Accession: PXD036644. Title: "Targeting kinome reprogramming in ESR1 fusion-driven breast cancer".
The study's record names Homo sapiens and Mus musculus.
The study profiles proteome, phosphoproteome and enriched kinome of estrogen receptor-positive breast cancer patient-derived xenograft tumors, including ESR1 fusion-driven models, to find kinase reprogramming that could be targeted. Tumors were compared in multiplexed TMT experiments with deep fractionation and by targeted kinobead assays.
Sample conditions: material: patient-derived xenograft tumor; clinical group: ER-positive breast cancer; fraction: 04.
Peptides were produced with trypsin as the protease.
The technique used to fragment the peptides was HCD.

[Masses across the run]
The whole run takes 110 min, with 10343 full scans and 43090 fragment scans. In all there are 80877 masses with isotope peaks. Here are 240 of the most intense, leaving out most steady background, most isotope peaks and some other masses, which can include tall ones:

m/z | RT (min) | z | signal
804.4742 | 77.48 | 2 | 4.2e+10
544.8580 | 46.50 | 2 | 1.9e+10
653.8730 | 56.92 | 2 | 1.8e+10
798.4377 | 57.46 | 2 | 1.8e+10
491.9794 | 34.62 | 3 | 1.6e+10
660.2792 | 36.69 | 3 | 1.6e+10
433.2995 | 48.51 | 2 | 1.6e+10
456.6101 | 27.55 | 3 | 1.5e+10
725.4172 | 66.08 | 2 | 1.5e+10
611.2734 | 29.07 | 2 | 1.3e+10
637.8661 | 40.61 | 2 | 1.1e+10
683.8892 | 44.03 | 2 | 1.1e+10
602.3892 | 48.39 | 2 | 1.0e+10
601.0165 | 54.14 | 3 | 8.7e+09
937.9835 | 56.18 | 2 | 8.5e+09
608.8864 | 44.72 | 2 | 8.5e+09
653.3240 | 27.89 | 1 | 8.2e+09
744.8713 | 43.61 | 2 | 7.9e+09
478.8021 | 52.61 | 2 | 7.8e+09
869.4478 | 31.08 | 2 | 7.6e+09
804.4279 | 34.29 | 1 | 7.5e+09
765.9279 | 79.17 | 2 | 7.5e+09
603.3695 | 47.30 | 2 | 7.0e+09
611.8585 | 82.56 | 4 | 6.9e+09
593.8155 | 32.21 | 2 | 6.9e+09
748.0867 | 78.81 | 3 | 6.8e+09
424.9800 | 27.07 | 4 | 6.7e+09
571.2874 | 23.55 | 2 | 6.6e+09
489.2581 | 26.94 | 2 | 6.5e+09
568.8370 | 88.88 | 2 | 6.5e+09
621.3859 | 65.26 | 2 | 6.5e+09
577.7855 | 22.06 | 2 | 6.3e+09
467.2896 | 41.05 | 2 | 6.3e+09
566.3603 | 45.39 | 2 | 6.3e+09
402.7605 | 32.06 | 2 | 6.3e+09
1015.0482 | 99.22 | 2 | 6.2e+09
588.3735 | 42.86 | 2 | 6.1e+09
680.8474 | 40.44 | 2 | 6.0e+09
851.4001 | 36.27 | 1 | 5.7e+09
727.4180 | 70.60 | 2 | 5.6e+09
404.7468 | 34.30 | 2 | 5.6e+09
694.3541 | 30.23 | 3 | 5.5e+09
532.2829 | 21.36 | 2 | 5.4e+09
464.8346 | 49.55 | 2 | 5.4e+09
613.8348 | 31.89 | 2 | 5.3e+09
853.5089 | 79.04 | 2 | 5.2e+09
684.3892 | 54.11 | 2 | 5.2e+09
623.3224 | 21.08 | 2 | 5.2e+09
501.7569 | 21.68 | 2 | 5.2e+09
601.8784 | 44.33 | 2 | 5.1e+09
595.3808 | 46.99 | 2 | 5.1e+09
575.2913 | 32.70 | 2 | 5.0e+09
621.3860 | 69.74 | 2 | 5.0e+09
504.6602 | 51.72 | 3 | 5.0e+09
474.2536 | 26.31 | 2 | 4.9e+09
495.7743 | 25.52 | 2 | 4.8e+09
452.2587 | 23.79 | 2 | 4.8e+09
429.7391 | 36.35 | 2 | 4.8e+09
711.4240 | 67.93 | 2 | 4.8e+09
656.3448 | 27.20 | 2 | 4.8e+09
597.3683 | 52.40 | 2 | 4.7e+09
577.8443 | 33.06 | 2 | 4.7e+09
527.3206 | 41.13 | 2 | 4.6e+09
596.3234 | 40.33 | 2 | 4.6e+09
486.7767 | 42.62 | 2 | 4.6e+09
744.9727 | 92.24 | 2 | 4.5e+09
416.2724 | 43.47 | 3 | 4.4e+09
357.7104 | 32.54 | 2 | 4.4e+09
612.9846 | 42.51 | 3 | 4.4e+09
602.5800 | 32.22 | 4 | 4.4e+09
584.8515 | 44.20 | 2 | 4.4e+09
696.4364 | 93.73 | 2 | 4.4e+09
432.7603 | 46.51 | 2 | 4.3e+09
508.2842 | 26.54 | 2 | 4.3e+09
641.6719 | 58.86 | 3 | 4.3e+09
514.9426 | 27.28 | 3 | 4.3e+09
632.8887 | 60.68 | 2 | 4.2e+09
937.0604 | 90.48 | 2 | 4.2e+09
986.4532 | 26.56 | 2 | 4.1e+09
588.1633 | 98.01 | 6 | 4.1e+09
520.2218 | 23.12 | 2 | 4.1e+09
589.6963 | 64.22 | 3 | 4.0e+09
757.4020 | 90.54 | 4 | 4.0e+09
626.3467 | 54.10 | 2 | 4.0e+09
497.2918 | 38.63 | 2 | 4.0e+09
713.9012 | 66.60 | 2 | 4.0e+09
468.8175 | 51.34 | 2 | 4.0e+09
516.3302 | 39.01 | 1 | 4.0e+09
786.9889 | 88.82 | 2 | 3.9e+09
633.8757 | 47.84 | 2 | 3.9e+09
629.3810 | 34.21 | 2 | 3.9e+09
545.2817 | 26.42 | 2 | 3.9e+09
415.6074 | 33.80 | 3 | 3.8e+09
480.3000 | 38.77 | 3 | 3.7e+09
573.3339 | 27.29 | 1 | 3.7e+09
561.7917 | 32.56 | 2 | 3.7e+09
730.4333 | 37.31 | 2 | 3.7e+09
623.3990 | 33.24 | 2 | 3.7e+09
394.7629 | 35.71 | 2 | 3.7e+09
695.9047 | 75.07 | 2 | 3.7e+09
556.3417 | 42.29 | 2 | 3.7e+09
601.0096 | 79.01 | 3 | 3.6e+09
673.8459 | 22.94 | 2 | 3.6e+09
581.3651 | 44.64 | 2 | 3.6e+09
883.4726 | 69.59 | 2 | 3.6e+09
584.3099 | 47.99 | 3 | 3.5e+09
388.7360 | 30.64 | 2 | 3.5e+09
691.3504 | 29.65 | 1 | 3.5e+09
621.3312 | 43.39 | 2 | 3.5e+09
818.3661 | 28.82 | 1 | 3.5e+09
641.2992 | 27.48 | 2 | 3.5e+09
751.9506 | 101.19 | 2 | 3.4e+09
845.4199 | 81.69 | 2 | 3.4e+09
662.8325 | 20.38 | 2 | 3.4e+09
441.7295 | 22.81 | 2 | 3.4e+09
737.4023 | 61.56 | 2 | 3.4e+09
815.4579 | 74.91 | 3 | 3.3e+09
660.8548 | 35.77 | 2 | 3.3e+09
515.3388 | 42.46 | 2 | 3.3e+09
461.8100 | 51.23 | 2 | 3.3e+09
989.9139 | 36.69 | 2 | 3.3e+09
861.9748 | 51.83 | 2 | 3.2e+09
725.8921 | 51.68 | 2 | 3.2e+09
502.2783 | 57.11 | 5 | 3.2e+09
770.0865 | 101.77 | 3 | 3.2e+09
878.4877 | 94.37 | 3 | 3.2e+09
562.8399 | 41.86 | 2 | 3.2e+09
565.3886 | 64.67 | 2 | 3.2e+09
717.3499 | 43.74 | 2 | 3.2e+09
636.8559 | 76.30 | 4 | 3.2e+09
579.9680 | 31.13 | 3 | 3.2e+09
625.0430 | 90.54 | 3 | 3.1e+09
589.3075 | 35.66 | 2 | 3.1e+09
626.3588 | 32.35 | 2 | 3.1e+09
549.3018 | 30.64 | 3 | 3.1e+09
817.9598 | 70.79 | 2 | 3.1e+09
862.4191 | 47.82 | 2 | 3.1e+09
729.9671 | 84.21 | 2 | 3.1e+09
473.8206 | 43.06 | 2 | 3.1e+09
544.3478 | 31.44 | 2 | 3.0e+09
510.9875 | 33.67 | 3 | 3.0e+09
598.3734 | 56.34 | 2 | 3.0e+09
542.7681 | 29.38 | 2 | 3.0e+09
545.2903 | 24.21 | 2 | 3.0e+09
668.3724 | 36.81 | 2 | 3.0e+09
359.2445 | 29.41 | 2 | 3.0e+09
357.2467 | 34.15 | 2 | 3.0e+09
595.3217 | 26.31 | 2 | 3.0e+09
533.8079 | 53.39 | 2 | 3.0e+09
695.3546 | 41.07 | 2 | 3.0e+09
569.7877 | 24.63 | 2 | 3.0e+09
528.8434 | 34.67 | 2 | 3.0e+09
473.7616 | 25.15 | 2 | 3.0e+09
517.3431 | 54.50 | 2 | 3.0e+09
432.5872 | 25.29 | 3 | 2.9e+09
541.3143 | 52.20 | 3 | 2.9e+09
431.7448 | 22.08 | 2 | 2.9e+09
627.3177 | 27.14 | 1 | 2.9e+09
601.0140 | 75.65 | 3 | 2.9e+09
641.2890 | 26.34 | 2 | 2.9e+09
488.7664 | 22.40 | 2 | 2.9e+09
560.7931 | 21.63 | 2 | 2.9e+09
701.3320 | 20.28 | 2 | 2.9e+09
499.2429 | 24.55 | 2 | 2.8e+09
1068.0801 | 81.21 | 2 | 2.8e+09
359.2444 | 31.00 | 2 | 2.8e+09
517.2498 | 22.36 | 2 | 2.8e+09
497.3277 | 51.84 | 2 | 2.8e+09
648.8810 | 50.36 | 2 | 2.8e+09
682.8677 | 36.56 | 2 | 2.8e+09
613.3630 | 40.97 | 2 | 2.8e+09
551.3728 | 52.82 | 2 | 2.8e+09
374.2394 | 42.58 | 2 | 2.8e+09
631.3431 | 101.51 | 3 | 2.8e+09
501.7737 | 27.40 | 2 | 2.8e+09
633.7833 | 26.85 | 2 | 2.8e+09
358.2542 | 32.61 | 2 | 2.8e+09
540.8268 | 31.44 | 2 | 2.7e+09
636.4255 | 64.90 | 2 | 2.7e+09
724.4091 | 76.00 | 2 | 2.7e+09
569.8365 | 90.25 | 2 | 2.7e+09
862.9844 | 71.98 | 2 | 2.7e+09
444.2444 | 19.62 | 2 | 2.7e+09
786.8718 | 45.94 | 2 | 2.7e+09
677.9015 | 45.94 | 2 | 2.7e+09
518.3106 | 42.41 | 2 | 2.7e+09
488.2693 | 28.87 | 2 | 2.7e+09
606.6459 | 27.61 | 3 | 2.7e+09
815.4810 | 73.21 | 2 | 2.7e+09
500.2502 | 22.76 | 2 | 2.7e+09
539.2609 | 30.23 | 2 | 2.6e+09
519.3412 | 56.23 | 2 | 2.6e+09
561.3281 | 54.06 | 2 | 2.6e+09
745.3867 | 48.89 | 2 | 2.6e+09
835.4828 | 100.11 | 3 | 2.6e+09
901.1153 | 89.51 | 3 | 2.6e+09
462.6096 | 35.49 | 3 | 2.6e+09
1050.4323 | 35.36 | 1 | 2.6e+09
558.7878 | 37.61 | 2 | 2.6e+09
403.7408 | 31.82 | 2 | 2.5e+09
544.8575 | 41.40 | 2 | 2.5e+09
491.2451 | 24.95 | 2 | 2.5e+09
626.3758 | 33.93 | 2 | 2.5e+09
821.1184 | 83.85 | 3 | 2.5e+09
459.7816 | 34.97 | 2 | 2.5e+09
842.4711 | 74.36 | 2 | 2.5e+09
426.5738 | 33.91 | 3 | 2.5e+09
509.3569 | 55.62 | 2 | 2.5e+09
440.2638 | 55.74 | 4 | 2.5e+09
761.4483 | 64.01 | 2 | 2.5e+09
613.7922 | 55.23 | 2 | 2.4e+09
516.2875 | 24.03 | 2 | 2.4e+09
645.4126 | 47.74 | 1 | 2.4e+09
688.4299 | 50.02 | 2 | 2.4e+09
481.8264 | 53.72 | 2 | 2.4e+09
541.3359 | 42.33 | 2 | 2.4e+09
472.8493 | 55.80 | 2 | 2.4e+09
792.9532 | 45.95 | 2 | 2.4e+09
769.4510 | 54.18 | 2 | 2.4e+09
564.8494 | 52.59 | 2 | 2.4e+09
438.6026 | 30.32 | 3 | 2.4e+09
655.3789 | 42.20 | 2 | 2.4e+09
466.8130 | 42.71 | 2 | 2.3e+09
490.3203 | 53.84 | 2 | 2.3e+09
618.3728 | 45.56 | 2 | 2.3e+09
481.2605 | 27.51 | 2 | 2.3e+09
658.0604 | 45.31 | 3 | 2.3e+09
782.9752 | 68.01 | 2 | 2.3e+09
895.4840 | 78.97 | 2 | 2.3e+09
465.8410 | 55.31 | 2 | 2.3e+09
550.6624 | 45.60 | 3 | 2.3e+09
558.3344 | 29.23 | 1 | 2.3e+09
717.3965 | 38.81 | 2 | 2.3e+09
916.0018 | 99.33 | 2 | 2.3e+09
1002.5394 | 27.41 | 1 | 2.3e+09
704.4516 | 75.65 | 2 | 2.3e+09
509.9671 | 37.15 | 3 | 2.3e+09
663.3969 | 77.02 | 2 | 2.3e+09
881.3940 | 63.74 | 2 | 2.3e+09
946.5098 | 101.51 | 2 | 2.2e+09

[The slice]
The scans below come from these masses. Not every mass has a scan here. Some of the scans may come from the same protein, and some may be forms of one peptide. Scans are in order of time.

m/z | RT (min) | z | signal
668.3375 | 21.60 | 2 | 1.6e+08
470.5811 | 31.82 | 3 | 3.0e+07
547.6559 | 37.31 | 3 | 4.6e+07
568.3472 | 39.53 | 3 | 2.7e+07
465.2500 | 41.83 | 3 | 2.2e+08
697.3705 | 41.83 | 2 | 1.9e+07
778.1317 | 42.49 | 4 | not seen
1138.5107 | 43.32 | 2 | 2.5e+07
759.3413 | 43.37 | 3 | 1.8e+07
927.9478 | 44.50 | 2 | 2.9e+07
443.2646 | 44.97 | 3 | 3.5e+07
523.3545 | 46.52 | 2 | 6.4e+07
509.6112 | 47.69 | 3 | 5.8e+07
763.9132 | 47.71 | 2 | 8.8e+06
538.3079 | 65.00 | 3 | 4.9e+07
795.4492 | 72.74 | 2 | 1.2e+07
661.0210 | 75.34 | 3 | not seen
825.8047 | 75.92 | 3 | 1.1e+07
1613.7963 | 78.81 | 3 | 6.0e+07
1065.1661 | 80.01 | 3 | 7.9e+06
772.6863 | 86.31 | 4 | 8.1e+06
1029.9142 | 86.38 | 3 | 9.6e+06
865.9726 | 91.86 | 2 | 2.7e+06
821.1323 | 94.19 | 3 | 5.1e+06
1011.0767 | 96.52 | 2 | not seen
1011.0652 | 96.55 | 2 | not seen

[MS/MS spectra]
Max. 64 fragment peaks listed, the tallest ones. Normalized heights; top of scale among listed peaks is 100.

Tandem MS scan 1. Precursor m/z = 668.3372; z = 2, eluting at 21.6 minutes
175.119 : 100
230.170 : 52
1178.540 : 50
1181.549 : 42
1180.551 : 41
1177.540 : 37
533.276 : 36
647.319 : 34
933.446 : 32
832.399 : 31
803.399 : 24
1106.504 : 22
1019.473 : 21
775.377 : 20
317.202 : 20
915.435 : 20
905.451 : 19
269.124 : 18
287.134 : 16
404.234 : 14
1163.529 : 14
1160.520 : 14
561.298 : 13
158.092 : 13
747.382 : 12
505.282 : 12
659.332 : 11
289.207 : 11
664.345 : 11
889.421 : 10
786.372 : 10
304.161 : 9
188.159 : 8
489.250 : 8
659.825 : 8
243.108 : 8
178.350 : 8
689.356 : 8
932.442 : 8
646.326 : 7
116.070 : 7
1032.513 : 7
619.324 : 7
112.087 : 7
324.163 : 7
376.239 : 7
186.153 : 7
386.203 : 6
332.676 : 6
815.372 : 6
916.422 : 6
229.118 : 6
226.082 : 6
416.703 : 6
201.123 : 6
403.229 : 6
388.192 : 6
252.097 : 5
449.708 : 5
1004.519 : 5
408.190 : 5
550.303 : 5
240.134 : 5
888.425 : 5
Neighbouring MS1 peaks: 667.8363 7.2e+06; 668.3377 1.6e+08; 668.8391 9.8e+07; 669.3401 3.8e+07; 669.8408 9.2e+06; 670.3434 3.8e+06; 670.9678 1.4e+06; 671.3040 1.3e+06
Match: [+229.1629]-SSENQGTVER
Probability: 0.99
Also possible: n/a
Ion assignments: 112.087 immonium R-NH3; 158.092 y1-NH3; 175.119 y1; 201.123 internal-TV; 229.118 internal-VE; 230.170 cleaved tag; 243.108 internal-NQ; 287.134 y2-NH3; 289.207 a1; 304.161 y2; 317.202 b1; 376.239 a2; 386.203 y3-NH3; 403.229 y3; 404.234 b2; 505.282 a3; 533.276 b3; 561.298 y5; 619.324 a4; 647.319 b4; 659.332 prec-H2O^2+; 659.825 prec-NH3^2+; 689.356 y6; 747.382 a5; 775.377 b5; 786.372 y7-NH3; 803.399 y7; 815.372 b6-NH3; 832.399 b6; 905.451 a7; 915.435 b7-H2O; 916.422 b7-NH3; 932.442 y8; 933.446 b7; 1004.519 a8; 1019.473 y9; 1032.513 b8

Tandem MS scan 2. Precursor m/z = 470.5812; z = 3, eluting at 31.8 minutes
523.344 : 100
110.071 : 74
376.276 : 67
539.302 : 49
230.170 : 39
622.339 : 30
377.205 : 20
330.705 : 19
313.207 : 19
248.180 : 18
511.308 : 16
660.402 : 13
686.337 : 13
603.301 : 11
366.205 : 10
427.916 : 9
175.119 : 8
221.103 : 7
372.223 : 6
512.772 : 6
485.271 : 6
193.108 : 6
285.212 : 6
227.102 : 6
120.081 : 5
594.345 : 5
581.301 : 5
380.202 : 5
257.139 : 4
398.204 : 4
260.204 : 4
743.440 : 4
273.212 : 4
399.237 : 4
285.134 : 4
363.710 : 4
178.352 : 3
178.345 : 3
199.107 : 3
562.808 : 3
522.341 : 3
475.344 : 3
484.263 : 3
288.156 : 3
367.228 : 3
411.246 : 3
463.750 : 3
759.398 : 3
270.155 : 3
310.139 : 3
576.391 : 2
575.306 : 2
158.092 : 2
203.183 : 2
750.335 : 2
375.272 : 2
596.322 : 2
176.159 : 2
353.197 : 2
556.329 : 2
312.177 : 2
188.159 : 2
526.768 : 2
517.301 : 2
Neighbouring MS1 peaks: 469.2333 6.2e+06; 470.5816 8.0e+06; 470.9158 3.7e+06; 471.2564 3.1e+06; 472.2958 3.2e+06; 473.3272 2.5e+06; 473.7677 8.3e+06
Match: [+229.1629]-M[+15.9949]PEM[+15.9949]HFK[+229.1629]
Probability: 0.99
Also possible: n/a
Ion assignments: 110.071 immonium H; 120.081 immonium F; 199.107 internal-PE-CO; 227.102 internal-PE; 230.170 cleaved tag; 257.139 internal-HF-CO; 285.134 internal-HF; 330.705 y3^2+; 376.276 y1; 377.205 b1; 523.344 y2; 539.302 b3-CH4SO; 575.306 a3; 603.301 b3; 660.402 y3; 686.337 b4-CH4SO; 743.440 y4-CH4SO; 750.335 b4

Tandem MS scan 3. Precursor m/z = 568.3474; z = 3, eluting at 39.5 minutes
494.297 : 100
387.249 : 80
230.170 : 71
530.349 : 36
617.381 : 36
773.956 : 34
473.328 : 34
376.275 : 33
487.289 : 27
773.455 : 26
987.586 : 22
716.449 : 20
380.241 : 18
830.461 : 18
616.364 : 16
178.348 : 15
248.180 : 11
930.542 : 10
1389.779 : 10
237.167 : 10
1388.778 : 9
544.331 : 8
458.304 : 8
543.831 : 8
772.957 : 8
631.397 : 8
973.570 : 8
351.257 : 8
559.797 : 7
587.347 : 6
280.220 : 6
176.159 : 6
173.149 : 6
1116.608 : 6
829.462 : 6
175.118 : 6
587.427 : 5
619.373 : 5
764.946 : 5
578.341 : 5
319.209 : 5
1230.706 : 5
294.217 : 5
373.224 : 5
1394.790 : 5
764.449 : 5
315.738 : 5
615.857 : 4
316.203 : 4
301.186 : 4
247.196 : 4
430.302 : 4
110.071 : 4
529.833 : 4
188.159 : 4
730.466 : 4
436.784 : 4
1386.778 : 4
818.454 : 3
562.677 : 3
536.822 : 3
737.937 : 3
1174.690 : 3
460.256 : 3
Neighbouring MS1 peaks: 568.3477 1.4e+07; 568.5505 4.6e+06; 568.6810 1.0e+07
Match: [+229.1629]-K[+229.1629]ADVDVSGPK[+229.1629]
Probability: 0.99
Also possible: n/a
Ion assignments: 230.170 cleaved tag; 237.167 y2^2+; 294.217 b1^2+; 376.275 y1; 387.249 b3^2+; 436.784 b4^2+; 473.328 y2; 494.297 b5^2+; 530.349 y3; 543.831 b6^2+; 544.331 b6^2+ 13C; 562.677 prec-NH3^3+; 578.341 b7-H2O^2+; 587.347 b7^2+; 587.427 b1; 615.857 b8^2+; 617.381 y4; 716.449 y5; 930.542 y7; 987.586 b5; 1116.608 y9; 1230.706 b8

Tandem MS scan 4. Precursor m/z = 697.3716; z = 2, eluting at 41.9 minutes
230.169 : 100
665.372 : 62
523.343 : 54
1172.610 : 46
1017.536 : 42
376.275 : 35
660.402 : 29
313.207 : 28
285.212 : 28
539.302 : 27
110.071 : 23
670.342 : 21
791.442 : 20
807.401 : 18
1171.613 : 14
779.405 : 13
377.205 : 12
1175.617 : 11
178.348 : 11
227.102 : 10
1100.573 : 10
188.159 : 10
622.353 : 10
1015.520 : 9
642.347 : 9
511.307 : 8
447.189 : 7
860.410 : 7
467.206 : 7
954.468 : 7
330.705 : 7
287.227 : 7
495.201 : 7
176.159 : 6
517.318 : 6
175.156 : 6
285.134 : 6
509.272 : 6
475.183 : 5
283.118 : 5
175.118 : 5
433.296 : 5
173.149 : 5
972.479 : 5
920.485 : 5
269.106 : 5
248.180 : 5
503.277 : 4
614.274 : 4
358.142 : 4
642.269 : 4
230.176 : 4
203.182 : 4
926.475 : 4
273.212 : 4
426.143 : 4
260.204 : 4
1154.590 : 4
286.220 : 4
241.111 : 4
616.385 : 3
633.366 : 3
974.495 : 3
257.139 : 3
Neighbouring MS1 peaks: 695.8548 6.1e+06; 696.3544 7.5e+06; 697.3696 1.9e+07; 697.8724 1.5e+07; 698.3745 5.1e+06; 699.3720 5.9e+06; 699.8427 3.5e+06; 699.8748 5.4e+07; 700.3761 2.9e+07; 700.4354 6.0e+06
Relative to scan 2, this peptide measures about 15.99 Da lighter. Shared peaks include scan 2's b1, y1, y2 and y3.
Match: [+229.1629]-M[+15.9949]PEMHFK[+229.1629]
Probability: 0.99
Also possible: n/a
Ion assignments: 110.071 immonium H; 230.169 cleaved tag; 358.142 internal-PEM; 376.275 y1; 377.205 b1; 495.201 internal-PEMH; 509.272 y6^2+; 523.343 y2; 539.302 b3-CH4SO; 642.269 internal-PEMHF; 660.402 y3; 665.372 prec-CH4SO^2+; 670.342 b4-CH4SO; 791.442 y4; 807.401 b5-CH4SO; 920.485 y5; 954.468 b6-CH4SO; 1017.536 y6

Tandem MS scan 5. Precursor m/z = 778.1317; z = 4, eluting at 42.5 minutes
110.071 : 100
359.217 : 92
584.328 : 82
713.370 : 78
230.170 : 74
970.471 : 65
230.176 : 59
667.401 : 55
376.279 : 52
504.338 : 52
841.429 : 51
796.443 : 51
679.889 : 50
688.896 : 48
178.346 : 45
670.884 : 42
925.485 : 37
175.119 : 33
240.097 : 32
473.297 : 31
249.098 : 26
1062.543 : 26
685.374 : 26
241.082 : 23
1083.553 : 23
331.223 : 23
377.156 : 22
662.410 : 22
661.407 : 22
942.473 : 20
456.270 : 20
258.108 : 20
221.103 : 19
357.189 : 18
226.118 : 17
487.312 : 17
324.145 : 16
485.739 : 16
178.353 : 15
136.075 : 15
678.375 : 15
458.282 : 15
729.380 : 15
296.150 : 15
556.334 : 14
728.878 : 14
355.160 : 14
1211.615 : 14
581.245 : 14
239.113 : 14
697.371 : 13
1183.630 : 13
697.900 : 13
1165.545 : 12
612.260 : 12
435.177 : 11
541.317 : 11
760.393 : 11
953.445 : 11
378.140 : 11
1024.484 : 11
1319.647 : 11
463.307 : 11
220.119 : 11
Match: [+229.1629]-EPQEQELQQQHWEQHEEYQK[+229.1629]
Probability: 0.99
Also possible: n/a
Ion assignments: 110.071 immonium H; 136.075 immonium Y; 226.118 internal-PQ; 230.170 cleaved tag; 240.097 internal-QE-H2O; 258.108 internal-QE; 296.150 internal-HW-CO; 324.145 internal-HW; 331.223 a1; 355.160 internal-PQE; 359.217 b1; 376.279 y1; 456.270 b2; 487.312 y2-NH3; 504.338 y2; 556.334 a3; 581.245 internal-QHWE; 584.328 b3; 612.260 internal-PQEQE; 667.401 y3; 685.374 a4; 713.370 b4; 796.443 y4; 841.429 b5; 925.485 y5; 942.473 a6; 953.445 b6-NH3; 970.471 b6; 1024.484 b14^2+; 1062.543 y6; 1083.553 b7; 1211.615 b8; 1319.647 y8

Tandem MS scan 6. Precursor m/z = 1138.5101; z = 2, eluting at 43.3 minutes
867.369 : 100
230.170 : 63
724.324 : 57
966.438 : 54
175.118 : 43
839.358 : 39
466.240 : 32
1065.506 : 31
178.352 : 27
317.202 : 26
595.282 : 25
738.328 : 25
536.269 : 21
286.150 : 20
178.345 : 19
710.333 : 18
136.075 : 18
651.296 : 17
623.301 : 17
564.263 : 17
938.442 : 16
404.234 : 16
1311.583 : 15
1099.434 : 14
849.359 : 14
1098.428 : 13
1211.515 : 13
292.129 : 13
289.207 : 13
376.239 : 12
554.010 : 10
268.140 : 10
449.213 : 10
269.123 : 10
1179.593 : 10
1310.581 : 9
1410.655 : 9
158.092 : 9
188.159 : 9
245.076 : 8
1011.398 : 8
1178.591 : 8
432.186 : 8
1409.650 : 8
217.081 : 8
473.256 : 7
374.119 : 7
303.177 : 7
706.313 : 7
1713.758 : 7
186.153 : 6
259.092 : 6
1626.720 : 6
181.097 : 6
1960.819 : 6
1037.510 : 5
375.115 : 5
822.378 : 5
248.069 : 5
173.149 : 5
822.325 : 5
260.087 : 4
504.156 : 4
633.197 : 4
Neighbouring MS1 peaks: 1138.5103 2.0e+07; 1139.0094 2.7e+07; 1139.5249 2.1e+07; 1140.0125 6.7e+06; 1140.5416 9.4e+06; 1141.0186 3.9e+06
Match: [+229.1629]-SSC[+57.0215]SSEVVLSGDDEEYQR
Probability: 0.99
Also possible: n/a
Ion assignments: 136.075 immonium Y; 158.092 y1-NH3; 175.118 y1; 217.081 internal-SE; 230.170 cleaved tag; 245.076 internal-DE; 248.069 internal-SC[+57.0215]; 259.092 internal-EE; 260.087 internal-SGD; 286.150 y2-NH3; 289.207 a1; 292.129 internal-YQ; 303.177 y2; 317.202 b1; 374.119 internal-DEE; 375.115 internal-SGDD; 376.239 a2; 404.234 b2; 449.213 y3-NH3; 466.240 y3; 536.269 a3; 564.263 b3; 595.282 y4; 623.301 a4; 651.296 b4; 706.313 y5-H2O; 710.333 a5; 724.324 y5; 738.328 b5; 822.325 y6-NH3; 839.358 y6; 849.359 b6-H2O; 867.369 b6; 938.442 a7; 966.438 b7; 1011.398 y8; 1037.510 a8; 1065.506 b8; 1098.428 y9; 1099.434 y9 13C; 1178.591 b9; 1179.593 b9 13C; 1211.515 y10; 1310.581 y11; 1311.583 y11 13C; 1409.650 y12; 1410.655 y12 13C

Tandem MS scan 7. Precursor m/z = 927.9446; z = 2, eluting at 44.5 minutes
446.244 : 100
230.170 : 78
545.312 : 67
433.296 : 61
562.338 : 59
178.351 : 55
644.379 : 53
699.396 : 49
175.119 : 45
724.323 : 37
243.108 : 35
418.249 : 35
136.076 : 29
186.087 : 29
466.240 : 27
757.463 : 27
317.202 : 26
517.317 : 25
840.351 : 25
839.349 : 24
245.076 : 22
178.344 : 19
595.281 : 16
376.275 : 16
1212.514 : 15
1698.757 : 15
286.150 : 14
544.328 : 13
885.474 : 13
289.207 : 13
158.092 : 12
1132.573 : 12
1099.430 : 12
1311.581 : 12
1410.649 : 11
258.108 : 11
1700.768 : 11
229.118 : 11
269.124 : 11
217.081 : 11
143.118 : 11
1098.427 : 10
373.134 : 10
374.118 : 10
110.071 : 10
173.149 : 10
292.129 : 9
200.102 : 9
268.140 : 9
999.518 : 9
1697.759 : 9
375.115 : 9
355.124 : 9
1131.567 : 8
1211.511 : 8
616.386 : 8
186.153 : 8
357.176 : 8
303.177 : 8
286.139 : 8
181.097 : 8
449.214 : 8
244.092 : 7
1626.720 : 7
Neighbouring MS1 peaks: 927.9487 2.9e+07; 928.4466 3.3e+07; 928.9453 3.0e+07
Compared with scan 6, this peptide measures about 421.13 Da lighter. Shared peaks include that scan's y1, y2, y3, y4, y5, y6, y9 and y10. Shifted by that mass: that scan's b6 to 446.244 (b2 here), b7 to 545.312 (b3 here), b8 to 644.379 (b4 here), b9 to 757.463 (b5 here).
Match: [+229.1629]-SEVVLSGDDEEYQR
Probability: 0.99
Also possible: n/a
Ion assignments: 136.076 immonium Y; 158.092 y1-NH3; 175.119 y1; 217.081 internal-DE-CO; 229.118 internal-EV; 230.170 cleaved tag; 245.076 internal-DE; 286.150 y2-NH3; 289.207 a1; 292.129 internal-YQ; 303.177 y2; 317.202 b1; 374.118 internal-DEE; 375.115 internal-SGDD; 418.249 a2; 446.244 b2; 449.214 y3-NH3; 466.240 y3; 517.317 a3; 545.312 b3; 595.281 y4; 616.386 a4; 644.379 b4; 724.323 y5; 757.463 b5; 839.349 y6; 840.351 y6 13C; 1098.427 y9; 1099.430 y9 13C; 1131.567 b9; 1211.511 y10

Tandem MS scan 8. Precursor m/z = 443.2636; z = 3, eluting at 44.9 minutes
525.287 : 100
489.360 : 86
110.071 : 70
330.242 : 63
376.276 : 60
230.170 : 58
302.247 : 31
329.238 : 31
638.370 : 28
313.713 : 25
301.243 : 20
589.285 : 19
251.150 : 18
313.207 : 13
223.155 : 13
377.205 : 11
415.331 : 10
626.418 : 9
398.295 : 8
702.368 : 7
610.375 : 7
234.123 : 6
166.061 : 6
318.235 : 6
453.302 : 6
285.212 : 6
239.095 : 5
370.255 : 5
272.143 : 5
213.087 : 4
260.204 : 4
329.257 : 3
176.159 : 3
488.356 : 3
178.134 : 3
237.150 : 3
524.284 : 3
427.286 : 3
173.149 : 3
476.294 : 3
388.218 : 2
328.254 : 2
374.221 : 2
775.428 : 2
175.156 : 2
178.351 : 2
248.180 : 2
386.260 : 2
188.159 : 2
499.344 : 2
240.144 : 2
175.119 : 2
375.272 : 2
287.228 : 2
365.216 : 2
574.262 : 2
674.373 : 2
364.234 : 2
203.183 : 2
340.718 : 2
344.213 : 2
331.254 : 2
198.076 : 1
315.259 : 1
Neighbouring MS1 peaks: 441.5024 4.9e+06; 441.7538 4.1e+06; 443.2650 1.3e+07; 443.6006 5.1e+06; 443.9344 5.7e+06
Match: [+229.1629]-M[+15.9949]PDLHLK[+229.1629]
Probability: 0.99
Also possible: n/a
Ion assignments: 110.071 immonium H; 230.170 cleaved tag; 313.713 y3^2+; 364.234 internal-LHL; 370.255 y4^2+; 376.276 y1; 377.205 b1; 476.294 y6^2+; 489.360 y2; 525.287 b3-CH4SO; 589.285 b3; 626.418 y3; 638.370 b4-CH4SO; 674.373 a4; 702.368 b4; 775.428 b5-CH4SO

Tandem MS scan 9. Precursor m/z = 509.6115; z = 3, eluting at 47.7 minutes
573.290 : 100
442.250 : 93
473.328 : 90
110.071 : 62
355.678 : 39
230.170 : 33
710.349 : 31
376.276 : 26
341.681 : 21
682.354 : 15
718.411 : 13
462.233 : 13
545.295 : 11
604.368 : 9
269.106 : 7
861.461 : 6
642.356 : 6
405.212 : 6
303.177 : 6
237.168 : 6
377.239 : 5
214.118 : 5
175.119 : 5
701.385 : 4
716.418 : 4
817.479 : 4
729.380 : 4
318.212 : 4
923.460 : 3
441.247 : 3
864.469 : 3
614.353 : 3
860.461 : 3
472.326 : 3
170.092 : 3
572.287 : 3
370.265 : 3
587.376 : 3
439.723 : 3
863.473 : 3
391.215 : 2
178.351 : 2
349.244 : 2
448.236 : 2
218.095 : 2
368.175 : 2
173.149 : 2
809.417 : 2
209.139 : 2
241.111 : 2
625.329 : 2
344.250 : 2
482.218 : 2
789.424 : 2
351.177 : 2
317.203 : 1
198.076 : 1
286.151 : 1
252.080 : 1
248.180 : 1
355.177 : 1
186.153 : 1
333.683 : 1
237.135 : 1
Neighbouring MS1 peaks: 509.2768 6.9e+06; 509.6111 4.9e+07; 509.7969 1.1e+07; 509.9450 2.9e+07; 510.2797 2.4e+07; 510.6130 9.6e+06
Match: [+229.1629]-PDMHVNMPK[+229.1629]
Probability: 0.99
Also possible: n/a
Ion assignments: 110.071 immonium H; 209.139 internal-HV-CO; 214.118 internal-VN; 230.170 cleaved tag; 237.135 internal-HV; 237.168 y2^2+; 241.111 internal-MH-CO; 269.106 internal-MH; 351.177 internal-HVN; 355.678 b4^2+; 368.175 internal-MHV; 376.276 y1; 405.212 b5^2+; 442.250 b2; 462.233 b6^2+; 473.328 y2; 482.218 internal-MHVN; 545.295 a3; 573.290 b3; 604.368 y3; 682.354 a4; 701.385 y4-NH3; 710.349 b4; 718.411 y4; 809.417 b5; 817.479 y5; 923.460 b6

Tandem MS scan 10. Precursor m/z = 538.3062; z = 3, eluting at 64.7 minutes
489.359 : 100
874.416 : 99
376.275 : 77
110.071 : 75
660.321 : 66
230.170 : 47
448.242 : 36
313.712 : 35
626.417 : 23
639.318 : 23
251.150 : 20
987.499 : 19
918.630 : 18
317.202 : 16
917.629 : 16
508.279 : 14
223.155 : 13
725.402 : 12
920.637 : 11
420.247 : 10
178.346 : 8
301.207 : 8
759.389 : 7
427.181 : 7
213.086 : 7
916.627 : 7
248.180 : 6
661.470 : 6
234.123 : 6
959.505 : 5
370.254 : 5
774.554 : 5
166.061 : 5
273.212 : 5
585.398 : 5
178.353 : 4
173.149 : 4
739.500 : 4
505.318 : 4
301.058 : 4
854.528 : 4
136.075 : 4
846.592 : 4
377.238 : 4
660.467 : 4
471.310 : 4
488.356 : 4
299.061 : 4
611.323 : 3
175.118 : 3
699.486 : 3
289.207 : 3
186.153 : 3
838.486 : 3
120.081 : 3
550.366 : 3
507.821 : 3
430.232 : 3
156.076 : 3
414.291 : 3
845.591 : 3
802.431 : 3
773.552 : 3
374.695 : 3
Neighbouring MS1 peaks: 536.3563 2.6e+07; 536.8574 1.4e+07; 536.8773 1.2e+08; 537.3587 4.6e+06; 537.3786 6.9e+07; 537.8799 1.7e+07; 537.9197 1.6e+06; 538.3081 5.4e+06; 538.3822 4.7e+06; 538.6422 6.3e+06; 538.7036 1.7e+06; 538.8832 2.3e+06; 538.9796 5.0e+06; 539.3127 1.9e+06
Match: [+229.1629]-SMPDVDLHLK[+229.1629]
Probability: 0.50
Also possible: [+229.1629]-SMPDVDLHIK[+229.1629], probability 0.50
Ion assignments for the first candidate: 110.071 immonium H; 213.086 internal-PD; 223.155 internal-LH-CO; 230.170 cleaved tag; 251.150 internal-LH; 289.207 a1; 313.712 y3^2+; 317.202 b1; 370.254 y4^2+; 376.275 y1; 420.247 a2; 427.181 internal-PDVD; 430.232 b2-H2O; 448.242 b2; 489.359 y2; 626.417 y3; 660.321 b4; 739.500 y4; 759.389 b5; 854.528 y5; 874.416 b6; 959.505 a7; 987.499 b7

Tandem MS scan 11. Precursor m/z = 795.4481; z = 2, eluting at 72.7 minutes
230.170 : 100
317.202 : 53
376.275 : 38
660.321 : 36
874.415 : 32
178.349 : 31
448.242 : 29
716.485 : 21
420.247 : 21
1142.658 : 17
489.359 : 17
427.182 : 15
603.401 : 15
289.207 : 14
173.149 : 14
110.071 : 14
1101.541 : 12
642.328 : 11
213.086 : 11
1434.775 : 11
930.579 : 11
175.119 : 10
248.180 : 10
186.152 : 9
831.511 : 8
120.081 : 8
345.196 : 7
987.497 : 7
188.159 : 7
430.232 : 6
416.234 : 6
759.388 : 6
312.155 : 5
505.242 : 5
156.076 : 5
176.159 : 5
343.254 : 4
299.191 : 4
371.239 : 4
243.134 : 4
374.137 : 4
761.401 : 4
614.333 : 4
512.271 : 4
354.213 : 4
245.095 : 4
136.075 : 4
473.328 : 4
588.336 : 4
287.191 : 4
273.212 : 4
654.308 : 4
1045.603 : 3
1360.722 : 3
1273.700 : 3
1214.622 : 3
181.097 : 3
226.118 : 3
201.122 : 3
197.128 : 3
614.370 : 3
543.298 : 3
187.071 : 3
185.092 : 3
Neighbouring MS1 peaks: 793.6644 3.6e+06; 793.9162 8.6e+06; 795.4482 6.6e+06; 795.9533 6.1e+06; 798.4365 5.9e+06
Match: [+229.1629]-SMPDVDLNLK[+229.1629]
Probability: 0.50
Also possible: [+229.1629]-SMPDVDLNIK[+229.1629], probability 0.50
Ion assignments for the first candidate: 185.092 internal-PD-CO; 213.086 internal-PD; 230.170 cleaved tag; 289.207 a1; 312.155 internal-PDV; 317.202 b1; 376.275 y1; 420.247 a2; 427.182 internal-PDVD; 430.232 b2-H2O; 448.242 b2; 489.359 y2; 603.401 y3; 654.308 internal-PDVDLN; 660.321 b4; 716.485 y4; 759.388 b5; 831.511 y5; 874.415 b6; 930.579 y6; 987.497 b7; 1045.603 y7; 1101.541 b8; 1142.658 y8; 1214.622 b9; 1273.700 y9

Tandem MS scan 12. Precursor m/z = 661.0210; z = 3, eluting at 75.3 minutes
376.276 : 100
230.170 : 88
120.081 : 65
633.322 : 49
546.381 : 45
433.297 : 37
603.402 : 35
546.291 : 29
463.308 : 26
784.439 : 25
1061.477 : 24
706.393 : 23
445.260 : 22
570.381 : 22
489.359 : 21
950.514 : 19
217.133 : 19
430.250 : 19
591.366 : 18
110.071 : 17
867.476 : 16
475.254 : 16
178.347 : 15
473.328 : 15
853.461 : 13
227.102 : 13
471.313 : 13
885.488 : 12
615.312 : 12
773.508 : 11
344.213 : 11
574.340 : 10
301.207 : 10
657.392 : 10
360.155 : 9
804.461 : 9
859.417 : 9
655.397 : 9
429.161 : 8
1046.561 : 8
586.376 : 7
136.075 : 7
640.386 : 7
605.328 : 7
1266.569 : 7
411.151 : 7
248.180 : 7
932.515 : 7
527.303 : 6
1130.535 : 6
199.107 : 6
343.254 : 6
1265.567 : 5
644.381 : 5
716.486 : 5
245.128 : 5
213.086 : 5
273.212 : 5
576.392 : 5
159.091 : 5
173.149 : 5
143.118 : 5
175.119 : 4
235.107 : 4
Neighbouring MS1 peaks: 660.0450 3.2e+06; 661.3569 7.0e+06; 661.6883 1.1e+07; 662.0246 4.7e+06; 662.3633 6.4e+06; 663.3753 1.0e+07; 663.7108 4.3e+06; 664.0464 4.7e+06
Match: [+229.1629]-NMASPESDFGINLK[+229.1629]
Probability: 0.99
Also possible: n/a
Ion assignments: 120.081 immonium F; 230.170 cleaved tag; 344.213 b1; 376.276 y1; 429.161 internal-PESD; 475.254 b2; 489.359 y2; 546.291 b3; 586.376 y3-NH3; 603.402 y3; 605.328 a4; 615.312 b4-H2O; 633.322 b4; 716.486 y4; 773.508 y5; 859.417 b6; 1061.477 b8; 1265.567 b10; 1266.569 b10 13C

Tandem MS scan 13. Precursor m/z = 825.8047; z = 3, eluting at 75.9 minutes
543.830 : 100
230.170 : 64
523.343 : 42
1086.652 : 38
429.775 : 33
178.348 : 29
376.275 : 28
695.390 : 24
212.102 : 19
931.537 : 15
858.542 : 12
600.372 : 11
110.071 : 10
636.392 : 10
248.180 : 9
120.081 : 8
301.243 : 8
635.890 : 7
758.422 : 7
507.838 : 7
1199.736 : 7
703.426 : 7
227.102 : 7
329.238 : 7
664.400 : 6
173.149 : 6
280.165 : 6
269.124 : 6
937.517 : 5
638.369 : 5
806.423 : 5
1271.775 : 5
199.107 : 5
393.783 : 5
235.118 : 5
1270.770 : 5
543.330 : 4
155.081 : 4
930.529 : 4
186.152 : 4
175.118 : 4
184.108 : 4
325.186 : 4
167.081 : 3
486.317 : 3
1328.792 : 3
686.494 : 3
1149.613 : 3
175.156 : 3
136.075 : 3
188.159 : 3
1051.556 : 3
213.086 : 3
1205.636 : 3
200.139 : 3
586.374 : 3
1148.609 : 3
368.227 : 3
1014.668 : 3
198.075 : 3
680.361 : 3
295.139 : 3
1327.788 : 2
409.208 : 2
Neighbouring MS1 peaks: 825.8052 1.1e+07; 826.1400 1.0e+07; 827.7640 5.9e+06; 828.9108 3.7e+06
Match: [+229.1629]-VK[+229.1629]GDLDIAGPNLEGDFK[+229.1629]
Probability: 0.99
Also possible: n/a
Ion assignments: 120.081 immonium F; 155.081 internal-GP; 184.108 internal-PN-CO; 212.102 internal-PN; 230.170 cleaved tag; 269.124 internal-GPN; 301.243 a1; 325.186 internal-PNL; 329.238 b1; 376.275 y1; 429.775 b4^2+; 486.317 b5^2+; 523.343 y2; 543.830 b6^2+; 600.372 b7^2+; 635.890 b8^2+; 636.392 b8^2+ 13C; 638.369 y3; 664.400 b9^2+; 686.494 b2; 695.390 y4; 806.423 y5-H2O; 858.542 b4; 937.517 y6; 1051.556 y7; 1086.652 b6; 1148.609 y8; 1149.613 y8 13C; 1199.736 b7; 1205.636 y9; 1270.770 b8; 1271.775 b8 13C; 1327.788 b9; 1328.792 b9 13C

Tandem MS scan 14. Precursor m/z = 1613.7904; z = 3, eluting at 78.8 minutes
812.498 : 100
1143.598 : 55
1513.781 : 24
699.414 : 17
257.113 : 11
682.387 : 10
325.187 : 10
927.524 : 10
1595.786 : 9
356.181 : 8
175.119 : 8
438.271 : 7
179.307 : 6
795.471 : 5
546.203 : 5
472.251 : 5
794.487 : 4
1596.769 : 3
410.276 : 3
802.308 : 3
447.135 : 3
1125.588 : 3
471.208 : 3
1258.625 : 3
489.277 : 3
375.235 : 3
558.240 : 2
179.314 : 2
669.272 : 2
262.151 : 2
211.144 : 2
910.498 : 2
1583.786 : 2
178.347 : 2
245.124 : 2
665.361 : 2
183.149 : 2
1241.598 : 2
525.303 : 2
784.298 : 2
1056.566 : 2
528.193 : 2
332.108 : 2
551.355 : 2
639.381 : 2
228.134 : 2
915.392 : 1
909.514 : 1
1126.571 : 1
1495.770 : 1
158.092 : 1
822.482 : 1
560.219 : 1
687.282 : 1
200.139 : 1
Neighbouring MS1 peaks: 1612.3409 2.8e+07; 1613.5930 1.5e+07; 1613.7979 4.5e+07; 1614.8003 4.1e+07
Match: no confident match

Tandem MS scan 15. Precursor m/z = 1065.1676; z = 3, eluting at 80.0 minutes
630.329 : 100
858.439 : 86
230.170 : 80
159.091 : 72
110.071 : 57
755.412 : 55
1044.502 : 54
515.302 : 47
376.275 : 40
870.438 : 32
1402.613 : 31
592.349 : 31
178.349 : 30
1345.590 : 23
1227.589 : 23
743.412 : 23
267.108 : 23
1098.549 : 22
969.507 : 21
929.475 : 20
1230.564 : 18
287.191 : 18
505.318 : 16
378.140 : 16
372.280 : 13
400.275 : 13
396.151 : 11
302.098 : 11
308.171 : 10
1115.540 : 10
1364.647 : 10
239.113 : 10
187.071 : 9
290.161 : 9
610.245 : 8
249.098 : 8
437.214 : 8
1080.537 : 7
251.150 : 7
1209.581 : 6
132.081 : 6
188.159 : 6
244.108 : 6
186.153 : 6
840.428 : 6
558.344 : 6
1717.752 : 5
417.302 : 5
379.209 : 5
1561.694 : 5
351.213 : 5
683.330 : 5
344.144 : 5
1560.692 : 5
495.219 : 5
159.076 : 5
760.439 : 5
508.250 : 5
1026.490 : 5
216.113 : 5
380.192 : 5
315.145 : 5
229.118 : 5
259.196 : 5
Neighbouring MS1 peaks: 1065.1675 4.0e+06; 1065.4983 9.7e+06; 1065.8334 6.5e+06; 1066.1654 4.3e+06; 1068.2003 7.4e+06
Match: [+229.1629]-GLDDLDADADDGWAGLHEEVDYSEK[+229.1629]
Probability: 0.99
Also possible: n/a
Ion assignments: 110.071 immonium H; 159.076 internal-DA-CO; 159.091 immonium W; 187.071 internal-DA; 216.113 internal-GW-CO; 229.118 internal-LD; 230.170 cleaved tag; 239.113 internal-HE-CO; 244.108 internal-GW; 249.098 internal-HE-H2O; 251.150 internal-LH; 259.196 a1; 267.108 internal-HE; 287.191 b1; 302.098 internal-DAD; 308.171 internal-GLH; 315.145 internal-GWA; 344.144 internal-LDD; 372.280 a2; 376.275 y1; 378.140 internal-HEE-H2O; 379.209 internal-AGLH; 380.192 internal-LHE; 396.151 internal-HEE; 400.275 b2; 437.214 internal-GLHE; 495.219 internal-HEEV; 505.318 y2; 515.302 b3; 592.349 y3; 630.329 b4; 743.412 b5; 755.412 y4; 840.428 b6-H2O; 858.439 b6; 870.438 y5; 929.475 b7; 969.507 y6; 1026.490 b8-H2O; 1044.502 b8; 1080.537 y7-H2O; 1098.549 y7; 1115.540 b9; 1209.581 y8-H2O; 1227.589 y8; 1230.564 b10; 1345.590 b11; 1364.647 y9; 1402.613 b12

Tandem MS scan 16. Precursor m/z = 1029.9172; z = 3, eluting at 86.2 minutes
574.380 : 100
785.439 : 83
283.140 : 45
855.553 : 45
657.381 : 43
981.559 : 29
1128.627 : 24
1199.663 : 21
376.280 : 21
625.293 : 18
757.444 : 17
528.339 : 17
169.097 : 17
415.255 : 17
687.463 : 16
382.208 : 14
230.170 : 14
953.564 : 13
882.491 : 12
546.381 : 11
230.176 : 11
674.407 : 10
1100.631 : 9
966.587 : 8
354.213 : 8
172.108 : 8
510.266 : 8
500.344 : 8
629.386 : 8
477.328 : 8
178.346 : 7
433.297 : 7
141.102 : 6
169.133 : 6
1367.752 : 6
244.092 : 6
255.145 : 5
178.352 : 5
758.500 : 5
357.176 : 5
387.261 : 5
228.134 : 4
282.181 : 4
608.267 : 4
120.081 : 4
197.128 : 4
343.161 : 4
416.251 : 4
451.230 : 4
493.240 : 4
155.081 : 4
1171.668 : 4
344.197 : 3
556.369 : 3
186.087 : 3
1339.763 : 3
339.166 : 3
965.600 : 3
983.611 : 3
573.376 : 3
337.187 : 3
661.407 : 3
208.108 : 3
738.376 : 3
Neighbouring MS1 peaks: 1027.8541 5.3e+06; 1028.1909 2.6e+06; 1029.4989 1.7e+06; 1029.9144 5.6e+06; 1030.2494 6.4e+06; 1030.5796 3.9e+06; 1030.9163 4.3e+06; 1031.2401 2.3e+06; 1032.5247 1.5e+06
Match: [+229.1629]-GQLEQPVFAPAPGQVQDIQPALPTK[+229.1629]
Probability: 0.90
Also possible: n/a
Ion assignments: 120.081 immonium F; 141.102 internal-AP-CO; 155.081 internal-PG; 169.097 internal-AP; 169.133 internal-PV-CO; 186.087 internal-GQ; 197.128 internal-PV; 228.134 internal-QV; 230.170 cleaved tag; 244.092 internal-QD; 282.181 internal-PAL; 283.140 internal-PGQ; 337.187 internal-APAP; 343.161 internal-VQD; 344.197 internal-PVF; 357.176 internal-QDI; 376.280 y1; 382.208 internal-PGQV; 387.261 a2; 415.255 b2; 451.230 internal-PAPGQ; 477.328 y2; 500.344 a3; 510.266 internal-PGQVQ; 528.339 b3; 556.369 y3-H2O; 574.380 y3; 625.293 internal-PGQVQD; 629.386 a4; 657.381 b4; 687.463 y4; 757.444 a5; 758.500 y5; 785.439 b5; 855.553 y6; 882.491 b6; 953.564 a7; 965.600 y7-H2O; 966.587 y7-NH3; 981.559 b7; 983.611 y7; 1100.631 a8; 1128.627 b8; 1171.668 a9; 1199.663 b9; 1339.763 a11; 1367.752 b11

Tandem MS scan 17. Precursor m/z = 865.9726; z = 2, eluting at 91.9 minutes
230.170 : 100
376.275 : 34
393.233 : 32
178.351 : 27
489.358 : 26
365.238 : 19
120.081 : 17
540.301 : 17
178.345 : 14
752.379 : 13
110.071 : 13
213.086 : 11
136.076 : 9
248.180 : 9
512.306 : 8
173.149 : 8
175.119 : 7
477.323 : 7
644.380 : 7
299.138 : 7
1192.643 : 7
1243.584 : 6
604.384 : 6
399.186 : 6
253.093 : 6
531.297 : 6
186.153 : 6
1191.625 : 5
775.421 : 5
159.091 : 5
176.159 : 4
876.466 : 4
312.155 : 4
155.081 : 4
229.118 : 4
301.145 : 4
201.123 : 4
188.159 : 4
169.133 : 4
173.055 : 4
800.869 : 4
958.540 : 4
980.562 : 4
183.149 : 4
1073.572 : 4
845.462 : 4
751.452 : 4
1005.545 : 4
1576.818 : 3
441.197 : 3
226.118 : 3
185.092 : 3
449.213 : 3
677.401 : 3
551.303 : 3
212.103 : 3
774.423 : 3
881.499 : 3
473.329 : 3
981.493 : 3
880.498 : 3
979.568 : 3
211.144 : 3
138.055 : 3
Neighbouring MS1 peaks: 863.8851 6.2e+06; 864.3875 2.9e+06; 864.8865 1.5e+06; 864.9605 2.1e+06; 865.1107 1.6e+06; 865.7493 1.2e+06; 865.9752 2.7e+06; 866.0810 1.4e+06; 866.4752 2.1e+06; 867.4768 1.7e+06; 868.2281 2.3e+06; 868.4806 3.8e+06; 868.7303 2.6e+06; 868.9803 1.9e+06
Match: [+229.1629]-YFPDVEFDIK[+229.1629]
Probability: 0.99
Also possible: n/a
Ion assignments: 120.081 immonium F; 136.076 immonium Y; 230.170 cleaved tag; 312.155 internal-PDV; 365.238 a1; 376.275 y1; 393.233 b1; 441.197 internal-PDVE; 489.358 y2; 512.306 a2; 540.301 b2; 604.384 y3; 751.452 y4; 752.379 b4; 880.498 y5; 881.499 y5 13C; 979.568 y6

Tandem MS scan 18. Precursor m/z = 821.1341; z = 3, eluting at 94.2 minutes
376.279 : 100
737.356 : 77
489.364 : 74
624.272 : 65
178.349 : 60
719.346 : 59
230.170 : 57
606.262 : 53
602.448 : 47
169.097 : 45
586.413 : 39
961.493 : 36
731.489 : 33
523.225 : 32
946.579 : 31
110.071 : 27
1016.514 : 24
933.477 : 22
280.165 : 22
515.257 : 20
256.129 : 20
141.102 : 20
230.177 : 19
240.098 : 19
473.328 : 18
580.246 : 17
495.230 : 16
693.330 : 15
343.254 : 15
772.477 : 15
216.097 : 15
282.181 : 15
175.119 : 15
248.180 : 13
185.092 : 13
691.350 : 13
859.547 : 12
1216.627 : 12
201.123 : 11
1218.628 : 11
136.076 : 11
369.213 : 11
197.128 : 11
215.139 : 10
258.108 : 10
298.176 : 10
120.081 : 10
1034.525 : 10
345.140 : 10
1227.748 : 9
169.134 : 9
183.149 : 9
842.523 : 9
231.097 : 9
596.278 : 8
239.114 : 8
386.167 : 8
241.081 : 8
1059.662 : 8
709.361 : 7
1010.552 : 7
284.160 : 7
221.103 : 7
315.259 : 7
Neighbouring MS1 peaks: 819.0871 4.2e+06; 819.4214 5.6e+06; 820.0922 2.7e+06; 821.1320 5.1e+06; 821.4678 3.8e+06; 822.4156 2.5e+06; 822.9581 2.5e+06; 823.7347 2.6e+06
Match: [+42.0106]-SQQHTLPVTLSPALSQELLK[+229.1629]
Probability: 0.99
Also possible: n/a
Ion assignments: 110.071 immonium H; 141.102 internal-PA-CO; 169.097 internal-PA; 169.134 internal-PV-CO; 185.092 internal-SP; 197.128 internal-PV; 201.123 internal-VT; 215.139 internal-TL; 216.097 internal-SQ; 221.103 internal-HT-H2O; 230.170 cleaved tag; 239.114 internal-HT; 240.098 b2-H2O; 241.081 b2-NH3; 256.129 internal-SPA; 258.108 b2; 280.165 internal-PVT-H2O; 282.181 internal-PAL; 298.176 internal-PVT; 345.140 internal-SQE; 369.213 internal-LSPA; 376.279 y1; 386.167 b3; 489.364 y2; 495.230 a4; 523.225 b4; 596.278 a5; 602.448 y3; 606.262 b5-H2O; 624.272 b5; 709.361 a6; 719.346 b6-H2O; 731.489 y4; 737.356 b6; 842.523 y5-NH3; 859.547 y5; 933.477 b8; 946.579 y6; 1016.514 b9-H2O; 1034.525 b9; 1059.662 y7; 1216.627 b11-H2O; 1227.748 y9

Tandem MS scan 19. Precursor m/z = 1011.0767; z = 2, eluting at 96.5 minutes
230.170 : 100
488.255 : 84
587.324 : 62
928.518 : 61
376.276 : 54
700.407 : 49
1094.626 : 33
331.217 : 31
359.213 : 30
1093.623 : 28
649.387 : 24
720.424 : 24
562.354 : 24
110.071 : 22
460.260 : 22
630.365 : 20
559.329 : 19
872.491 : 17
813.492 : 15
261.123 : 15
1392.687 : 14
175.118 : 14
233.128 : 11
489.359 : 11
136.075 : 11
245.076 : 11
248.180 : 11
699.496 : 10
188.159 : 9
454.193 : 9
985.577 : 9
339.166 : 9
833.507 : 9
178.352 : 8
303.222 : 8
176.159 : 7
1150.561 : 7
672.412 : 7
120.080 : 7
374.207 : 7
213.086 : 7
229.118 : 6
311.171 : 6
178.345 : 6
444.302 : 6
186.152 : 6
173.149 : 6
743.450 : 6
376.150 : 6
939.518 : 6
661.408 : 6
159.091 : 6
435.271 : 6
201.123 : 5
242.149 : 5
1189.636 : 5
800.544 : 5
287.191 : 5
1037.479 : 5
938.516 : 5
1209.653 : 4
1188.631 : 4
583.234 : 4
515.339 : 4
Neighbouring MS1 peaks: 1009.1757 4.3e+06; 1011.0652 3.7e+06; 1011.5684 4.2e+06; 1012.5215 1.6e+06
Match: [+229.1629]-EEVLLDPYIASWK[+229.1629]
Probability: 0.90
Also possible: n/a
Ion assignments: 136.075 immonium Y; 159.091 immonium W; 201.123 internal-EV-CO; 213.086 internal-DP; 229.118 internal-EV; 230.170 cleaved tag; 233.128 internal-PY-CO; 261.123 internal-PY; 331.217 a1; 359.213 b1; 374.207 internal-PYI; 376.150 internal-DPY; 376.276 y1; 460.260 a2; 488.255 b2; 559.329 a3; 562.354 y2; 587.324 b3; 649.387 y3; 672.412 a4; 700.407 b4; 720.424 y4; 813.492 b5; 833.507 y5; 928.518 b6; 1093.623 y7; 1094.626 y7 13C; 1188.631 b8; 1189.636 b8 13C

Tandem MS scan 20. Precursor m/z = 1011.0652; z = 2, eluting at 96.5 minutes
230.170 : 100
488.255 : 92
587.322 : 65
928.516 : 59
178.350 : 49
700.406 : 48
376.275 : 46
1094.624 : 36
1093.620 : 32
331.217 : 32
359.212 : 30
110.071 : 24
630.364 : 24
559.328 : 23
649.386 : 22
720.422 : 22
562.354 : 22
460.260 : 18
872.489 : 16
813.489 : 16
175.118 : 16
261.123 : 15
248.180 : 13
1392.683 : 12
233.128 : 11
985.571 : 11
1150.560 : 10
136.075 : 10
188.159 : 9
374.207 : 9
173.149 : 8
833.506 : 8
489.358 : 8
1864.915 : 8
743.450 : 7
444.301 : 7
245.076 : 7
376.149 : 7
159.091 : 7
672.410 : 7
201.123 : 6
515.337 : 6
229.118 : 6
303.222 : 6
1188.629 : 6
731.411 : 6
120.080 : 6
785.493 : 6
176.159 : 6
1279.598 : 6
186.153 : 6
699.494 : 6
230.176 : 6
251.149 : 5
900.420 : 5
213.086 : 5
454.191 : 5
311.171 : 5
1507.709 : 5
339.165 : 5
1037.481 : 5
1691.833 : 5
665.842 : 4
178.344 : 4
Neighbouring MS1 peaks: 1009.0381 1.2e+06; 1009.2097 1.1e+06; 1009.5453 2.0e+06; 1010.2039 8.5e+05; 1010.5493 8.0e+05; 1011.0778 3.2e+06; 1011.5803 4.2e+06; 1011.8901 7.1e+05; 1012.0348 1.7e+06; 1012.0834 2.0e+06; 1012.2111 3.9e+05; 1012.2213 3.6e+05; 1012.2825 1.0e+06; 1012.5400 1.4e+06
The same precursor as scan 19 and at about the same time. Recurring here: that scan's b6, b8, y1, y2, y3, y4, y5 and y7.
Match: [+229.1629]-EEVLLDPYIASWK[+229.1629]
Probability: 0.99
Also possible: n/a
Ion assignments: 136.075 immonium Y; 159.091 immonium W; 201.123 internal-EV-CO; 213.086 internal-DP; 229.118 internal-EV; 230.170 cleaved tag; 233.128 internal-PY-CO; 261.123 internal-PY; 331.217 a1; 359.212 b1; 374.207 internal-PYI; 376.149 internal-DPY; 376.275 y1; 460.260 a2; 488.255 b2; 559.328 a3; 562.354 y2; 587.322 b3; 649.386 y3; 672.410 a4; 700.406 b4; 720.422 y4; 785.493 a5; 813.489 b5; 833.506 y5; 928.516 b6; 1093.620 y7; 1094.624 y7 13C; 1188.629 b8

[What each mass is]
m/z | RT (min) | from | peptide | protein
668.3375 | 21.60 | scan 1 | [+229.1629]-SSENQGTVER | PRRC2B
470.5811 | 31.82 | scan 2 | [+229.1629]-M[+15.9949]PEM[+15.9949]HFK[+229.1629] | AHNAK
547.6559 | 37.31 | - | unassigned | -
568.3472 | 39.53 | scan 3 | [+229.1629]-K[+229.1629]ADVDVSGPK[+229.1629] | AHNAK
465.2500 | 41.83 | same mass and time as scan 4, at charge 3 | [+229.1629]-M[+15.9949]PEMHFK[+229.1629] | AHNAK
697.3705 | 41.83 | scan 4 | [+229.1629]-M[+15.9949]PEMHFK[+229.1629] | AHNAK
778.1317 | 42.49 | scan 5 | [+229.1629]-EPQEQELQQQHWEQHEEYQK[+229.1629] | IVL
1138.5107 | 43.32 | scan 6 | [+229.1629]-SSC[+57.0215]SSEVVLSGDDEEYQR | AHNAK
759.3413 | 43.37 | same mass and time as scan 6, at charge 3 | [+229.1629]-SSC[+57.0215]SSEVVLSGDDEEYQR | AHNAK
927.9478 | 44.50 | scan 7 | [+229.1629]-SEVVLSGDDEEYQR | AHNAK
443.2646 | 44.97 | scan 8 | [+229.1629]-M[+15.9949]PDLHLK[+229.1629] | AHNAK
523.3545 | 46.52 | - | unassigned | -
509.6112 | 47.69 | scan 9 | [+229.1629]-PDMHVNMPK[+229.1629] | AHNAK
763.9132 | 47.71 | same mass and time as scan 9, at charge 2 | [+229.1629]-PDMHVNMPK[+229.1629] | AHNAK
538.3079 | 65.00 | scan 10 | [+229.1629]-SMPDVDLHLK[+229.1629] (I or L uncertain) | AHNAK
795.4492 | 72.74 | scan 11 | [+229.1629]-SMPDVDLNLK[+229.1629] (I or L uncertain) | AHNAK
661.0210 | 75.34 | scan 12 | [+229.1629]-NMASPESDFGINLK[+229.1629] | AHNAK
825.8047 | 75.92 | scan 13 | [+229.1629]-VK[+229.1629]GDLDIAGPNLEGDFK[+229.1629] | AHNAK
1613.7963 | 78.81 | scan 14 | unassigned | -
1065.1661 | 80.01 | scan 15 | [+229.1629]-GLDDLDADADDGWAGLHEEVDYSEK[+229.1629] | PRRC2B
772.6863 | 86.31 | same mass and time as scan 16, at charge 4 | [+229.1629]-GQLEQPVFAPAPGQVQDIQPALPTK[+229.1629] | IVL
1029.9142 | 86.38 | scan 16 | [+229.1629]-GQLEQPVFAPAPGQVQDIQPALPTK[+229.1629] | IVL
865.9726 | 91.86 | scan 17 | [+229.1629]-YFPDVEFDIK[+229.1629] | AHNAK
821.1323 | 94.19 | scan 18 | [+42.0106]-SQQHTLPVTLSPALSQELLK[+229.1629] | IVL
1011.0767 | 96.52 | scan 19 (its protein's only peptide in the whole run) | [+229.1629]-EEVLLDPYIASWK[+229.1629] | CPTP (rests on one peptide)
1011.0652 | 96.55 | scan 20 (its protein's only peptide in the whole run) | [+229.1629]-EEVLLDPYIASWK[+229.1629] | CPTP (rests on one peptide)

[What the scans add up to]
- Scans 1 and 15: 2 peptides of Protein PRRC2B (PRRC2B, Q5JSZ5, Homo sapiens). These scans cover residues 291-300 and 360-384 of its 2229 residues.
- Scans 2, 3, 4, 6, 7, 8, 9, 10, 11, 12, 13 and 17: 11 peptides of Neuroblast differentiation-associated protein AHNAK (AHNAK, Q09666, Homo sapiens). These scans cover residues 106-123, 819-828, 1185-1191, 1324-1333, 1408-1417, 3284-3292, 3429-3445, 4119-4125, 5089-5098 and 5549-5562 of its 5890 residues.
- Scans 5, 16 and 18: 3 peptides of Involucrin (IVL, P07476, Homo sapiens). These scans cover residues 2-21, 81-100 and 538-562 of its 585 residues.